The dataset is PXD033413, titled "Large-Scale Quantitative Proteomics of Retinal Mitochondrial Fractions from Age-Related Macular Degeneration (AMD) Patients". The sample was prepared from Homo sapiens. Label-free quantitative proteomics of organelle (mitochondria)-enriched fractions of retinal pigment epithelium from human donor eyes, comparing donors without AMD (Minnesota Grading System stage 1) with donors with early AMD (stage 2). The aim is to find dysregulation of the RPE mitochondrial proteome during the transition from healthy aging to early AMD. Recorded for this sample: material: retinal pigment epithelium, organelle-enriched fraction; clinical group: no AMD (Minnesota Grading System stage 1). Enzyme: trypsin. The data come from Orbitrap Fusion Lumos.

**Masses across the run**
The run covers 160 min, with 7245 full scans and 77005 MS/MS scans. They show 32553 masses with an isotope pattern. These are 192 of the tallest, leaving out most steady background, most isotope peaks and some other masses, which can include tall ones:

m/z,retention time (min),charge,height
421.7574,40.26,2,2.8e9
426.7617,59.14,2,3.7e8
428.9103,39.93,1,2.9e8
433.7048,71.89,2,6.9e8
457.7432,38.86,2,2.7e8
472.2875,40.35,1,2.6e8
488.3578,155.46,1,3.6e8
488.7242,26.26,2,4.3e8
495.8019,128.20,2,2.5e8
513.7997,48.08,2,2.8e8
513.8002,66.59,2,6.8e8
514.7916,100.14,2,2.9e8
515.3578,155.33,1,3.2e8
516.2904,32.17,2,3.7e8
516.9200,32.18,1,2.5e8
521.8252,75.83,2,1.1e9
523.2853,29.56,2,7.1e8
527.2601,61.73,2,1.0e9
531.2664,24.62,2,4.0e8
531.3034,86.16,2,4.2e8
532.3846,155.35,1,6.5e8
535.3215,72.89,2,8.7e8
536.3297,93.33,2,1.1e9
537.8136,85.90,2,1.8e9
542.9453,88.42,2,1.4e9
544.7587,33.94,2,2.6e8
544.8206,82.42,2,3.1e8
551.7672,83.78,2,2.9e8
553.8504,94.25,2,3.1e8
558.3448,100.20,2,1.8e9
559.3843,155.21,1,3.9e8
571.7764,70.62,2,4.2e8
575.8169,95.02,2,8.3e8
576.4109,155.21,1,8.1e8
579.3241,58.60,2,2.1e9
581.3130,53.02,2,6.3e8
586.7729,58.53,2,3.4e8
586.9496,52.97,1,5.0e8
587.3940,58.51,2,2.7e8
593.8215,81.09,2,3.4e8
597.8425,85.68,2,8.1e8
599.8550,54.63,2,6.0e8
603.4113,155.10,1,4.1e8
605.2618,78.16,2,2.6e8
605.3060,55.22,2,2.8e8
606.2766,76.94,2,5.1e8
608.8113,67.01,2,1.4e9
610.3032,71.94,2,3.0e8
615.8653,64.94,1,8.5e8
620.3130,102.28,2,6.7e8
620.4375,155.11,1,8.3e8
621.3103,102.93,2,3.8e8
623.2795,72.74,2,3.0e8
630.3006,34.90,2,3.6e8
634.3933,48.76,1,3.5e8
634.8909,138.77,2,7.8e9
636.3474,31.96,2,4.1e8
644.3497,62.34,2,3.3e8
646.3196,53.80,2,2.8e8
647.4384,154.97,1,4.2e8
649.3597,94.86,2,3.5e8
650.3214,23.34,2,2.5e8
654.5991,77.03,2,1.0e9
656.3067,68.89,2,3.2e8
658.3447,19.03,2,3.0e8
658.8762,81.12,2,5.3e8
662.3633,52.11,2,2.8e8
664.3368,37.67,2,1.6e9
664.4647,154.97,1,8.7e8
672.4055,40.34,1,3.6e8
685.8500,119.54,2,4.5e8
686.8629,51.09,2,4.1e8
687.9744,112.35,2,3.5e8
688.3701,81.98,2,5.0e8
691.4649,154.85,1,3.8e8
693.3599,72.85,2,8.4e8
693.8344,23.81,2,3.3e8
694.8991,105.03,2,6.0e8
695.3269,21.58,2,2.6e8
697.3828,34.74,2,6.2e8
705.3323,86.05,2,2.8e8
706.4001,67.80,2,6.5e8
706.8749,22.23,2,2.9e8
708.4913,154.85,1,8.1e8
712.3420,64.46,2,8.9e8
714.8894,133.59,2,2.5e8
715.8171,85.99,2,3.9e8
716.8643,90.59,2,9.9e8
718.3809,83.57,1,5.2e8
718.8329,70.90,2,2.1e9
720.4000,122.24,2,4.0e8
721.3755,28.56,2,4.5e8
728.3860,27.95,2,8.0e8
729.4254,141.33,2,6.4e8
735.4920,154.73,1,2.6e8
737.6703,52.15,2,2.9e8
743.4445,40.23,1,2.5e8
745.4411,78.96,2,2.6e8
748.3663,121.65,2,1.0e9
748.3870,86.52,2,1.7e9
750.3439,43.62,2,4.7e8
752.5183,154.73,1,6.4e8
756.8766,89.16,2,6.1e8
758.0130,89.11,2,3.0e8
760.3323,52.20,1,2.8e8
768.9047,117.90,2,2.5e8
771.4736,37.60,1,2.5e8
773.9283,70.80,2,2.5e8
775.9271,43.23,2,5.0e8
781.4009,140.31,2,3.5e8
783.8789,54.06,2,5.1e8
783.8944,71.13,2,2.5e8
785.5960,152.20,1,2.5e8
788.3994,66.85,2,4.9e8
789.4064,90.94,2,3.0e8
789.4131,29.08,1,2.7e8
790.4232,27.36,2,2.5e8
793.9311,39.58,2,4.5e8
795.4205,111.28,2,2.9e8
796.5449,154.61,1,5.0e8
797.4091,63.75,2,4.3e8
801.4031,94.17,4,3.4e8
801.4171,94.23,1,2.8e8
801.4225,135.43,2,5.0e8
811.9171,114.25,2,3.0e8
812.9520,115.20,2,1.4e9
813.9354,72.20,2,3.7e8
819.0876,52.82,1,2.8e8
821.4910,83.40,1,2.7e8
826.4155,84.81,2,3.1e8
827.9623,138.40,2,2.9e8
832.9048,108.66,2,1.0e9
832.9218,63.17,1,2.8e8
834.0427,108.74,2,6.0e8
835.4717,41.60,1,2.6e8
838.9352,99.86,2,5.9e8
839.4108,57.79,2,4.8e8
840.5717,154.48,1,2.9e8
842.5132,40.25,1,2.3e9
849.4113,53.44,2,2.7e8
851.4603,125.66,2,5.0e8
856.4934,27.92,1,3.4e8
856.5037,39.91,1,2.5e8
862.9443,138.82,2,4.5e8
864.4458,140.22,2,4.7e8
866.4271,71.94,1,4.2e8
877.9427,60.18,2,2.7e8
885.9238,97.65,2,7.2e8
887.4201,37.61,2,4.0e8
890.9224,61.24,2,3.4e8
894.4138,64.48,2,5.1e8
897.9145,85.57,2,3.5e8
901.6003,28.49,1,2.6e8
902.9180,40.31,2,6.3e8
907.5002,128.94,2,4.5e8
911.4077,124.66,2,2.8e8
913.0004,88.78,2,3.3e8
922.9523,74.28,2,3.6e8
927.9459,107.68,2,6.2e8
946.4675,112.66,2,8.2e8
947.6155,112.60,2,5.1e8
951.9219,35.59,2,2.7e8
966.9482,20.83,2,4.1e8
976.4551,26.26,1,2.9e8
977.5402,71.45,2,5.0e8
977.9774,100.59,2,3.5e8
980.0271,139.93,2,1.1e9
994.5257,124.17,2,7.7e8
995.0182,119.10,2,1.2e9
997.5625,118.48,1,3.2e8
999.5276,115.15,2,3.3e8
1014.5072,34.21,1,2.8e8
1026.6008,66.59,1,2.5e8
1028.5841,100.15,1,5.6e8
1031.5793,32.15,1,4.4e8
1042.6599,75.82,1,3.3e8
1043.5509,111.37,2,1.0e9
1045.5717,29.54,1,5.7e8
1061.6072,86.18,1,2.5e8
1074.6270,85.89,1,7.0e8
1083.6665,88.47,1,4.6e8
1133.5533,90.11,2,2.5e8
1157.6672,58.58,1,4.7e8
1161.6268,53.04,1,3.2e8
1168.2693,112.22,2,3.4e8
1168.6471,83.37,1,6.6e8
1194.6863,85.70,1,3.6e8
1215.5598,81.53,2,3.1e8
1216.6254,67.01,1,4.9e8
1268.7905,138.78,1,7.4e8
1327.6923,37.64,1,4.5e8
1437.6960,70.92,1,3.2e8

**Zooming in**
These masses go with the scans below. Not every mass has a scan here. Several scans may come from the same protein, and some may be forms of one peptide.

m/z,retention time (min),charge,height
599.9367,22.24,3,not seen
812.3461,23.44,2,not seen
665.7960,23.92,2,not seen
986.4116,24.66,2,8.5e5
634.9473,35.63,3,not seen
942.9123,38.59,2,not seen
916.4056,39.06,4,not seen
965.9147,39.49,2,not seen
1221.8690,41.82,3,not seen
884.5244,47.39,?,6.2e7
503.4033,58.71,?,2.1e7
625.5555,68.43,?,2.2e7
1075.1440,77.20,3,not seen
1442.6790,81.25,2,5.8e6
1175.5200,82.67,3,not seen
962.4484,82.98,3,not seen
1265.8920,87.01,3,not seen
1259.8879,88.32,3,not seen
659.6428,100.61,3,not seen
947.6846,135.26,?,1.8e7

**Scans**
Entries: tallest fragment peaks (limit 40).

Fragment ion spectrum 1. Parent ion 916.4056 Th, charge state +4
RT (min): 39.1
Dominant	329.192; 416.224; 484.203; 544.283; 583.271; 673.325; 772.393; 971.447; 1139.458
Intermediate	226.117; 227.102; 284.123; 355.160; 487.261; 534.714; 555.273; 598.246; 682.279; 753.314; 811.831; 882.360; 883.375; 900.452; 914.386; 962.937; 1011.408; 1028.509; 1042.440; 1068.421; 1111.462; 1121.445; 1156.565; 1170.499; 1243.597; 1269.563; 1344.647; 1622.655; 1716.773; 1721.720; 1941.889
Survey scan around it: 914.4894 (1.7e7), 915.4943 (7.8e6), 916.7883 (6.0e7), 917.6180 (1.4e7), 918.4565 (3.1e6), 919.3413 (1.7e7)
Peptide matches:
* GAHGETEAEEGAPEGAEVPQGGEETSGAQQVEGASPGR - 0.99
Assignments: 329.192 = y3 +PGR | 416.224 = y4 +S | 487.261 = y5 +A | 544.283 = y6 +G | 673.325 = y7 +E | 772.393 = y8 +V | 900.452 = y9 +Q | 1028.509 = y10 +Q | 1156.565 = y12 +GA | 1243.597 = y13 +S | 1344.647 = y14 +T | 1716.773 = y18 | 1941.889 = y20 +PQ | 971.447 = y20²⁺ | 682.279 = b7 | 753.314 = b8 +A | 882.360 = b9 +E | 1011.408 = b10 +E | 1068.421 = b11 +G | 534.714 = b11²⁺ | 1139.458 = b12 +A | 1622.655 = b17 | 811.831 = b17²⁺ | 1721.720 = b18 +V | 962.937 = y20-NH3²⁺ | 1121.445 = b12-H2O | 1111.462 = a12 | 226.117 = PQ internal | 227.102 = PE internal | 284.123 = PEG internal | 355.160 = EGAP internal | 484.203 = PEGAE internal | 583.271 = PEGAEV internal | 598.246 = PQGGEE internal

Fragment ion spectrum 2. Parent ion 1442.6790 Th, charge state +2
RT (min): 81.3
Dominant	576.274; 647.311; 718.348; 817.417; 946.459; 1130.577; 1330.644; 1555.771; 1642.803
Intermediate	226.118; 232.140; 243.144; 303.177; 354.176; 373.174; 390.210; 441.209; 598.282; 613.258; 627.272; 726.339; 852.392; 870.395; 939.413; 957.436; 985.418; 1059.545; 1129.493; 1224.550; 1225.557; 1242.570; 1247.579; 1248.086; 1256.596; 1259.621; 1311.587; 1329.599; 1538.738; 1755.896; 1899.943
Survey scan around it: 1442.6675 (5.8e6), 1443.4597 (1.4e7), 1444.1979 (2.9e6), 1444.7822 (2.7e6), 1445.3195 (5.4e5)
Peptide matches:
* VSGEPQQSGDGSLSPQAEAIEVAAGESAGR - 0.99
Assignments: 232.140 = y2 +GR | 303.177 = y3 +A | 390.210 = y4 +S | 576.274 = y6 +GE | 647.311 = y7 +A | 718.348 = y8 +A | 817.417 = y9 +V | 946.459 = y10 +E | 1059.545 = y11 +I | 1130.577 = y12 +A | 1259.621 = y13 +E | 1330.644 = y14 +A | 1555.771 = y16 +PQ | 1642.803 = y17 +S | 1755.896 = y18 +L | 1899.943 = y20 +GS | 1256.596 = y26²⁺ | 373.174 = b4 | 598.282 = b6 +PQ | 726.339 = b7 +Q | 870.395 = b9 +SG | 985.418 = b10 +D | 1242.570 = b13 +GSL | 1329.599 = b14 +S | 1538.738 = y16-NH3 | 1247.579 = y26-H2O²⁺ | 1248.086 = y26-NH3²⁺ | 226.118 = b3-H2O | 852.392 = b9-H2O | 1224.550 = b13-H2O | 1311.587 = b14-H2O | 354.176 = PQQ internal | 441.209 = PQQS internal | 613.258 = PQQSGD internal | 1225.557 = b13-H2O M+1

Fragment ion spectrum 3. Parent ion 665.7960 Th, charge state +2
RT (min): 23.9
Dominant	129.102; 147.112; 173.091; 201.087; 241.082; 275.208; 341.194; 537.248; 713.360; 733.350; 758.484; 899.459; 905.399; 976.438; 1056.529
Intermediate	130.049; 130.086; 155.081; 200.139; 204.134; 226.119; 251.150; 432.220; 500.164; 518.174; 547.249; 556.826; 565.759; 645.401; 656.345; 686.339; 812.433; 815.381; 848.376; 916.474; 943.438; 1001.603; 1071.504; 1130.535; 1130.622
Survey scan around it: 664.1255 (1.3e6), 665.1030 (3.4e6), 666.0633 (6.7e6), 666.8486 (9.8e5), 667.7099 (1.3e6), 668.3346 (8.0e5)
Peptide matches:
* AEGPAGDSVDAEGR - 0.99
Assignments: 432.220 = y4 | 547.249 = y5 +D | 733.350 = y7 +SV | 848.376 = y8 +D | 905.399 = y9 +G | 976.438 = y10 +A | 537.248 = y11²⁺ +P | 565.759 = y12²⁺ +G | 201.087 = b2 +AE | 173.091 = a2 | 226.119 = GPA internal

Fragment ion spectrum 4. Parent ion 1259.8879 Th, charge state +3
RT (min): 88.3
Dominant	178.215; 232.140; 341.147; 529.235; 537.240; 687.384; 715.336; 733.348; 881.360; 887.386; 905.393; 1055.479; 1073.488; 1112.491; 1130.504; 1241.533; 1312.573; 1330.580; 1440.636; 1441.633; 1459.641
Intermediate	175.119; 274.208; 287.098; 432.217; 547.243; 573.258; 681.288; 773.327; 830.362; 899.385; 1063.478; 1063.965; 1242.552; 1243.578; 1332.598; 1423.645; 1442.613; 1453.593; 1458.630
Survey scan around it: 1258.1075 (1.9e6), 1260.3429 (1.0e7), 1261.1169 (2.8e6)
Peptide matches: unassigned

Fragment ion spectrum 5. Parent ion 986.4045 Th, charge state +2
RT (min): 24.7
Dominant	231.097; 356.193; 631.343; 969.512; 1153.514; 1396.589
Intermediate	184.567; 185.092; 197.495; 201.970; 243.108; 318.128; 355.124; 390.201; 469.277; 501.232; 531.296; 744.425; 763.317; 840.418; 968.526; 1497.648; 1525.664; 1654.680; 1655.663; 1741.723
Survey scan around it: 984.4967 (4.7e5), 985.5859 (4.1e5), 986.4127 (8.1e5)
Peptide matches:
* SPEGPREEEAAGGEEESPD - 0.90
Assignments: 231.097 = y2 +PD | 318.128 = y3 +S | 185.092 = b2 +SP | 1153.514 = b11 | 1396.589 = b14 +GGE | 1525.664 = b15 +E | 763.317 = b15²⁺ | 1654.680 = b16 +E | 1741.723 = b17 +S | 1497.648 = a15

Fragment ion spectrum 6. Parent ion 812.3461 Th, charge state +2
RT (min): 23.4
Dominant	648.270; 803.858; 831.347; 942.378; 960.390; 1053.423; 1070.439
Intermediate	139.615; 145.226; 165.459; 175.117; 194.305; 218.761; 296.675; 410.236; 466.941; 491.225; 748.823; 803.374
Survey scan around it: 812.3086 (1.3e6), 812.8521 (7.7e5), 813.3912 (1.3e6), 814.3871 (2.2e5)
Peptide matches:
* VGDGPQQE(-18.01)PGEDEER - 0.35
* something unlisted - 0.65
Assignments: 175.117 = y1 +R | 831.347 = y7 | 942.378 = y8 +E(-18.01) | 1070.439 = y9 +Q | 648.270 = y11²⁺ +PQ | 1053.423 = y9-NH3

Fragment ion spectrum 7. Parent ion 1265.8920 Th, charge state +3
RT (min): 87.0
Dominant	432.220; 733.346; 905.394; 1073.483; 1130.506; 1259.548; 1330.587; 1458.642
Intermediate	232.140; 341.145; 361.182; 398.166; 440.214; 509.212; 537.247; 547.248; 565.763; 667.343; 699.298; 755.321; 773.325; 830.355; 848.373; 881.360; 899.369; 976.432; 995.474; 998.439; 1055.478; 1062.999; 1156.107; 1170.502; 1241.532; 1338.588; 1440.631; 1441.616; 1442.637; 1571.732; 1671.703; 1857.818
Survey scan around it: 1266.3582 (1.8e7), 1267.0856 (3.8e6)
Compared with scan 3, the neutral mass is about 2465.08 Da heavier. The peaks in common include scan 3's y4, y5, y7, y8, y9, y10 and y11²⁺.
Peptide matches:
* VGDSVDAEGPAGDSVDAEGPLGDNIQAEGPAGDSVDAEGR - 0.99
Assignments: 232.140 = y2 +GR | 361.182 = y3 +E | 432.220 = y4 +A | 547.248 = y5 +D | 733.346 = y7 +SV | 848.373 = y8 +D | 905.394 = y9 +G | 976.432 = y10 +A | 1073.483 = y11 +P | 537.247 = y11²⁺ | 1130.506 = y12 +G | 1259.548 = y13 +E | 1330.587 = y14 +A | 1458.642 = y15 +Q | 1571.732 = y16 +I | 1857.818 = y19 +GDN | 1062.999 = y22²⁺ +GPL | 773.325 = b8 | 830.355 = b9 +G | 998.439 = b11 +PA | 1671.703 = b18 | 1241.532 = y13-H2O | 1440.631 = y15-H2O | 1441.616 = y15-NH3 | 341.145 = b4-H2O | 440.214 = b5-H2O | 755.321 = b8-H2O | 1338.588 = b15-H2O

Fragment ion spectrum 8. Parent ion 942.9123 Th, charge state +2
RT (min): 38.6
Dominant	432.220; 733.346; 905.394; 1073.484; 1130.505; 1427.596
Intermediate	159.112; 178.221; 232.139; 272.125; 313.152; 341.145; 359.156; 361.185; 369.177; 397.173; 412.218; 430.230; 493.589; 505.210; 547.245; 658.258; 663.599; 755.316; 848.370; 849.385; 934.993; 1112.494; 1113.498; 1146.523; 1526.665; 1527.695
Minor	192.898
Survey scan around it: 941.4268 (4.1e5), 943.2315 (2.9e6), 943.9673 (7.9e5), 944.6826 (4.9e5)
Against scan 3, this peptide measures about 554.23 Da heavier. Recurring here: that scan's y4, y5, y7, y8 and y9. Moved by the same mass: that scan's b2 to 755.316 (b8 here).
Peptide matches:
* VGDSVD(-18.01)AEGPAGDSVDAEGR - 0.75
* VGDSVDAE(-18.01)GPAGDSVDAEGR - 0.10
The fragments leave the site open.
Assignments (top candidate): 232.139 = y2 +GR | 361.185 = y3 +E | 432.220 = y4 +A | 547.245 = y5 +D | 733.346 = y7 +SV | 848.370 = y8 +D | 905.394 = y9 +G | 1073.484 = y11 +PA | 1130.505 = y12 +G | 1427.596 = y15 +D(-18.01)AE | 1526.665 = y16 +V | 272.125 = b3 +VGD | 359.156 = b4 +S | 755.316 = b8 | 1112.494 = y12-H2O | 341.145 = b4-H2O | 397.173 = VD(-18.01)AE internal | 1113.498 = y12-H2O M+1

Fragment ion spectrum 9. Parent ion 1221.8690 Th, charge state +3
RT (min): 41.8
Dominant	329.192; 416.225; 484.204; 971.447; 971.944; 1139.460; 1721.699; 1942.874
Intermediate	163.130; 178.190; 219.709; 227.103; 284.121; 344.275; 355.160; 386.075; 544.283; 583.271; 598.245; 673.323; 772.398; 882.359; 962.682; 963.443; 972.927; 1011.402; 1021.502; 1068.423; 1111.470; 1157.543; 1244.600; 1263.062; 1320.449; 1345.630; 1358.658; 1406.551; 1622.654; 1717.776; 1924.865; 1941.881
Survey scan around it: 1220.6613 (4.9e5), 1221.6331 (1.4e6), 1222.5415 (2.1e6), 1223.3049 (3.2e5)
Peptide matches:
* GAHGETEAEEGAPEGAEVPQGGEETSGAQQ(+0.98)VEGASPGR - 0.50
* GAHGETEAEEGAPEGAEVPQGGEETSGAQ(+0.98)QVEGASPGR - 0.40
The fragments leave the site open.
Assignments (top candidate): 329.192 = y3 +PGR | 416.225 = y4 +S | 544.283 = y6 +GA | 673.323 = y7 +E | 772.398 = y8 +V | 1157.543 = y12 | 1244.600 = y13 +S | 1345.630 = y14 +T | 1717.776 = y18 | 1942.874 = y20 +PQ | 971.944 = y20²⁺ | 1263.062 = y26²⁺ | 882.359 = b9 | 1011.402 = b10 +E | 1068.423 = b11 +G | 1139.460 = b12 +A | 1622.654 = b17 | 1721.699 = b18 +V | 1924.865 = y20-H2O | 963.443 = y20-NH3²⁺ | 1111.470 = a12 | 227.103 = PE internal | 355.160 = EGAP internal | 484.204 = PEGAE internal | 583.271 = PEGAEV internal | 598.245 = PQGGEE internal

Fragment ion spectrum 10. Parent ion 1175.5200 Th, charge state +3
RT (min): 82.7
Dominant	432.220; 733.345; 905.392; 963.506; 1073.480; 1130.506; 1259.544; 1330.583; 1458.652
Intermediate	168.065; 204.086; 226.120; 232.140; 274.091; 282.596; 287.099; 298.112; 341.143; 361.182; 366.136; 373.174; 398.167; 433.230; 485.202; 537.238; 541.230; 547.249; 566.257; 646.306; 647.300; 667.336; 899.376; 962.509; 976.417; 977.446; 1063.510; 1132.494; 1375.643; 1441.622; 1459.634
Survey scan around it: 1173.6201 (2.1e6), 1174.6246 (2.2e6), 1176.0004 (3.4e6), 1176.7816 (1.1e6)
Relative to scan 7, the neutral mass is about 271.12 Da lighter. Recurring here: that scan's y9, y10, y11, y11²⁺, y12, y13, y14 and y15.
Peptide matches:
* SVDAEGPAGDSVDAEGPLGDNIQAEGPAGDSVDAEGR - 0.90
Assignments: 232.140 = y2 +GR | 361.182 = y3 +E | 432.220 = y4 +A | 547.249 = y5 +D | 646.306 = y6 +V | 733.345 = y7 +S | 905.392 = y9 +GD | 976.417 = y10 +A | 1073.480 = y11 +P | 537.238 = y11²⁺ | 1130.506 = y12 +G | 1259.544 = y13 +E | 1330.583 = y14 +A | 1458.652 = y15 +Q | 373.174 = b4 | 899.376 = b10 | 1441.622 = y15-NH3 | 977.446 = y20-NH3²⁺ | 541.230 = b6-H2O | 226.120 = GPA internal | 287.099 = GDN internal | 341.143 = PAGD internal

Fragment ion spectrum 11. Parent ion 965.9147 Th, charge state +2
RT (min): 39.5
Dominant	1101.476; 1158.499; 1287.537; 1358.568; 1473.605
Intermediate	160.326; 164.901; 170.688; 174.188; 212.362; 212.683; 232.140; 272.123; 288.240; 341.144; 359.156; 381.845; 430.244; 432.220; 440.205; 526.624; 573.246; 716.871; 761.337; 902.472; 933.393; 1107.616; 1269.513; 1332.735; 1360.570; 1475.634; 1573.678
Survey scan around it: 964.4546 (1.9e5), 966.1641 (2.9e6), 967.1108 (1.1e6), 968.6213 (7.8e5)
Peptide matches:
* VGDSVDAEGPAGDS(+27.99)VDAEGR - 0.85
* something unlisted - 0.15
Assignments: 232.140 = y2 +GR | 432.220 = y4 +AE | 761.337 = y7 +S(+27.99)VD | 933.393 = y9 +GD | 1101.476 = y11 +PA | 1158.499 = y12 +G | 1287.537 = y13 +E | 1358.568 = y14 +A | 1473.605 = y15 +D | 272.123 = b3 +VGD | 359.156 = b4 +S | 573.246 = b6 +VD | 341.144 = b4-H2O

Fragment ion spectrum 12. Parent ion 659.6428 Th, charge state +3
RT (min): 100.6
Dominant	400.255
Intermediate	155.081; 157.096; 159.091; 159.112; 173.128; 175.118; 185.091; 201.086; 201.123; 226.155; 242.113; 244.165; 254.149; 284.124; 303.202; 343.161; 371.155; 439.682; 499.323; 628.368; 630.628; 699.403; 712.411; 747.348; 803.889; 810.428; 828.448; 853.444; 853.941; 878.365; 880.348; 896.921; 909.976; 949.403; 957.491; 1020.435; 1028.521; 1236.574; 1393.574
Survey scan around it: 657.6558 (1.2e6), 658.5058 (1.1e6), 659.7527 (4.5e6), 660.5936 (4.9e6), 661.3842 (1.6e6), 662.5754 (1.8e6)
Peptide matches:
* SPGELAWDAAEEAEVPGVK and a sodium ion in place of a proton (+21.982 Da), position not fixed by the fragments - 0.90
Assignments: 303.202 = y3 +GVK | 400.255 = y4 +P | 499.323 = y5 +V | 628.368 = y6 +E | 699.403 = y7 +A | 828.448 = y8 +E | 957.491 = y9 +E | 1028.521 = y10 +A | 1236.574 = y12 +D(+21.98)A | 747.348 = y14²⁺ +AW | 803.889 = y15²⁺ +L | 896.921 = y17²⁺ +GE | 185.091 = b2 +SP | 242.113 = b3 +G | 371.155 = b4 +E | 878.365 = b8 | 949.403 = b9 +A | 1020.435 = b10 +A | 810.428 = y8-H2O | 157.096 = a2 | 343.161 = a4 | 155.081 = PG internal | 201.086 = AE internal | 254.149 = VPG internal | 284.124 = PGE internal | 159.091 = imm. W

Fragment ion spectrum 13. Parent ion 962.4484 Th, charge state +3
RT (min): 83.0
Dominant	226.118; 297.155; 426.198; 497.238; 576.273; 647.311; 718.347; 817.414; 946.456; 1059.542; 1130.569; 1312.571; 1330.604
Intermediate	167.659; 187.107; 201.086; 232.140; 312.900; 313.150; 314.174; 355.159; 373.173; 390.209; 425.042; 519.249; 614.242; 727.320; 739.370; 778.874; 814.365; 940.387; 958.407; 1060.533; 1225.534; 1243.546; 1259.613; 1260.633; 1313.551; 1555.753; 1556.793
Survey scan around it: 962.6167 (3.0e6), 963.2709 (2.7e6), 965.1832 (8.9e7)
Peptide matches:
* VSGEPQQ(+0.98)SGDGSLSPQAEAIEVAAGESAGR - 0.50
* VSGEPQ(+0.98)QSGDGSLSPQAEAIEVAAGESAGR - 0.45
The fragments leave the site open.
Assignments (top candidate): 232.140 = y2 +GR | 390.209 = y4 +SA | 519.249 = y5 +E | 576.273 = y6 +G | 647.311 = y7 +A | 718.347 = y8 +A | 817.414 = y9 +V | 946.456 = y10 +E | 1059.542 = y11 +I | 1130.569 = y12 +A | 1259.613 = y13 +E | 1555.753 = y16 +PQA | 187.107 = b2 +VS | 373.173 = b4 +GE | 727.320 = b7 +PQQ(+0.98) | 814.365 = b8 +S | 1243.546 = b13 | 226.118 = b3-H2O | 355.159 = b4-H2O | 1225.534 = b13-H2O | 1312.571 = b14-H2O | 1313.551 = b14-NH3 | 201.086 = AE internal | 297.155 = PQA internal | 313.150 = SPQ internal | 426.198 = PQAE internal | 614.242 = PQQ(+0.98)SGD internal

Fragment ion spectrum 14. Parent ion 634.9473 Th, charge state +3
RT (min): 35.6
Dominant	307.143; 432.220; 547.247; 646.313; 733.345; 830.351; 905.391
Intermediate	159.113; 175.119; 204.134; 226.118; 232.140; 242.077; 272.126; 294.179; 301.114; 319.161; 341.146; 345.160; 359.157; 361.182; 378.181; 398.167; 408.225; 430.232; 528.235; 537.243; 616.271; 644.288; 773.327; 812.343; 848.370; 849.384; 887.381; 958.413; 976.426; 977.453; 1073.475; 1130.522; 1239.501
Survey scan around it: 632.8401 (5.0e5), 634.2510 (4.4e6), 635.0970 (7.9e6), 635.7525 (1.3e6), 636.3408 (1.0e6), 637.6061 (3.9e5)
Against scan 11, the neutral mass is about 27.99 Da lighter. The peaks in common include that scan's b3, b4, y2 and y4. Shifted by that mass: that scan's y7 to 733.345, y9 to 905.391, y11 to 1073.475.
Peptide matches:
* VGDSVDAEGPAGDSVDAEGR - 0.99
Assignments: 175.119 = y1 +R | 232.140 = y2 +G | 361.182 = y3 +E | 432.220 = y4 +A | 547.247 = y5 +D | 646.313 = y6 +V | 733.345 = y7 +S | 848.370 = y8 +D | 905.391 = y9 +G | 976.426 = y10 +A | 1073.475 = y11 +P | 537.243 = y11²⁺ | 272.126 = b3 +VGD | 359.157 = b4 +S | 644.288 = b7 +VDA | 773.327 = b8 +E | 830.351 = b9 +G | 887.381 = y9-H2O | 958.413 = y10-H2O | 528.235 = y11-H2O²⁺ | 341.146 = b4-H2O | 812.343 = b9-H2O | 1239.501 = b14-H2O | 226.118 = GPA internal

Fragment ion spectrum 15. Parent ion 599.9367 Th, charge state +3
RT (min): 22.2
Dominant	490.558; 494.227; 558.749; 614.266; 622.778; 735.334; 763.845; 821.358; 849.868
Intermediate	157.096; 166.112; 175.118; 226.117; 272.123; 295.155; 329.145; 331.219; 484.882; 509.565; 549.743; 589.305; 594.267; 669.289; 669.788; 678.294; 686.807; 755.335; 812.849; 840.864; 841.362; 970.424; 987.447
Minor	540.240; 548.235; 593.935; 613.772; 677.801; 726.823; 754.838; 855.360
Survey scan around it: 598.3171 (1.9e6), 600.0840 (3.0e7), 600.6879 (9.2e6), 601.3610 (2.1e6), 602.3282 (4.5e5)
Peptide matches:
* VGDGPQQEPGEDEERR - 0.99
Assignments: 175.118 = y1 +R | 331.219 = y2 +R | 166.112 = y2²⁺ | 589.305 = y4 +EE | 295.155 = y4²⁺ | 987.447 = y8 | 494.227 = y8²⁺ | 558.749 = y9²⁺ +E | 622.778 = y10²⁺ +Q | 686.807 = y11²⁺ +Q | 735.334 = y12²⁺ +P | 763.845 = y13²⁺ +G | 509.565 = y13³⁺ | 821.358 = y14²⁺ +D | 849.868 = y15²⁺ +G | 157.096 = b2 +VG | 272.123 = b3 +D | 329.145 = b4 +G | 970.424 = y8-NH3 | 549.743 = y9-H2O²⁺ | 613.772 = y10-H2O²⁺ | 614.266 = y10-NH3²⁺ | 677.801 = y11-H2O²⁺ | 678.294 = y11-NH3²⁺ | 726.823 = y12-NH3²⁺ | 754.838 = y13-H2O²⁺ | 755.335 = y13-NH3²⁺ | 812.849 = y14-NH3²⁺ | 840.864 = y15-H2O²⁺ | 841.362 = y15-NH3²⁺ | 593.935 = parent-H2O³⁺ | 594.267 = parent-NH3³⁺ | 226.117 = PQ internal

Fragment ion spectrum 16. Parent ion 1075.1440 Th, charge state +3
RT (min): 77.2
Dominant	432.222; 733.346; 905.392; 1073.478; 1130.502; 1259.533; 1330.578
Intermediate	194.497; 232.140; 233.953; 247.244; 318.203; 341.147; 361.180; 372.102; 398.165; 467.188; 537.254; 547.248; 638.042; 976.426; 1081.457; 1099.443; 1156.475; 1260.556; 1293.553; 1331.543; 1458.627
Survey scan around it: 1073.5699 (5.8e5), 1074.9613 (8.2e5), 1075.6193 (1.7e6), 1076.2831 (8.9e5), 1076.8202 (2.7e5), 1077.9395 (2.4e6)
Relative to scan 10, this peptide measures about 301.13 Da lighter. Recurring here: scan 10's y7, y9, y10, y11, y12, y13, y14 and y15.
Peptide matches:
* AEGPAGDSVDAEGPLGDNIQAEGPAGDSVDAEGR - 0.90
Assignments: 232.140 = y2 +GR | 361.180 = y3 +E | 432.222 = y4 +A | 547.248 = y5 +D | 733.346 = y7 +SV | 905.392 = y9 +GD | 976.426 = y10 +A | 1073.478 = y11 +P | 537.254 = y11²⁺ | 1130.502 = y12 +G | 1259.533 = y13 +E | 1330.578 = y14 +A | 1458.627 = y15 +Q | 1099.443 = b12 | 1156.475 = b13 +G | 1081.457 = b12-H2O

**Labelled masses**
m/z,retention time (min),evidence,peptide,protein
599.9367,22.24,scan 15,VGDGPQQEPGEDEERR,CLIC6
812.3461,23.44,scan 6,VGDGPQQE(-18.01)PGEDEER (only a guess),"CLIC6, if the peptide is right"
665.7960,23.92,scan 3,AEGPAGDSVDAEGR,CLIC6
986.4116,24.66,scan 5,SPEGPREEEAAGGEEESPD,CLIC6
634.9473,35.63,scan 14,VGDSVDAEGPAGDSVDAEGR,CLIC6
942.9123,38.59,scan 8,VGDSVD(-18.01)AEGPAGDSVDAEGR (site uncertain),CLIC6
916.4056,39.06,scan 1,GAHGETEAEEGAPEGAEVPQGGEETSGAQQVEGASPGR,CLIC6
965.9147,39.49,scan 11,VGDSVDAEGPAGDS(+27.99)VDAEGR,CLIC6
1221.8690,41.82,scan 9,GAHGETEAEEGAPEGAEVPQGGEETSGAQQ(+0.98)VEGASPGR (site uncertain),CLIC6
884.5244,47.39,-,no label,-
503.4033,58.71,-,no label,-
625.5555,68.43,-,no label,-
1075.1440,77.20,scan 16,AEGPAGDSVDAEGPLGDNIQAEGPAGDSVDAEGR,CLIC6
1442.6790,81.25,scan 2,VSGEPQQSGDGSLSPQAEAIEVAAGESAGR,CLIC6
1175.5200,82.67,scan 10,SVDAEGPAGDSVDAEGPLGDNIQAEGPAGDSVDAEGR,CLIC6
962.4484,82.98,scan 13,VSGEPQQ(+0.98)SGDGSLSPQAEAIEVAAGESAGR (site uncertain),CLIC6
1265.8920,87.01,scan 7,VGDSVDAEGPAGDSVDAEGPLGDNIQAEGPAGDSVDAEGR,CLIC6
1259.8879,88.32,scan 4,no label,-
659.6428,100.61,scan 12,SPGELAWDAAEEAEVPGVK with a sodium ion in place of a proton (+21.982 Da); the site is not settled,CLIC6
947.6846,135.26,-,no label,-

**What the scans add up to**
- Scans 1, 2, 3, 5, 7, 8, 9, 10, 11, 12, 13, 14, 15 and 16: 10 peptides of Chloride intracellular channel protein 6 (CLIC6, Q96NY7). These scans cover residues 78-115, 186-245, 292-340, 359-374 and 377-395 of its 704 residues. Scan 6 may belong here too.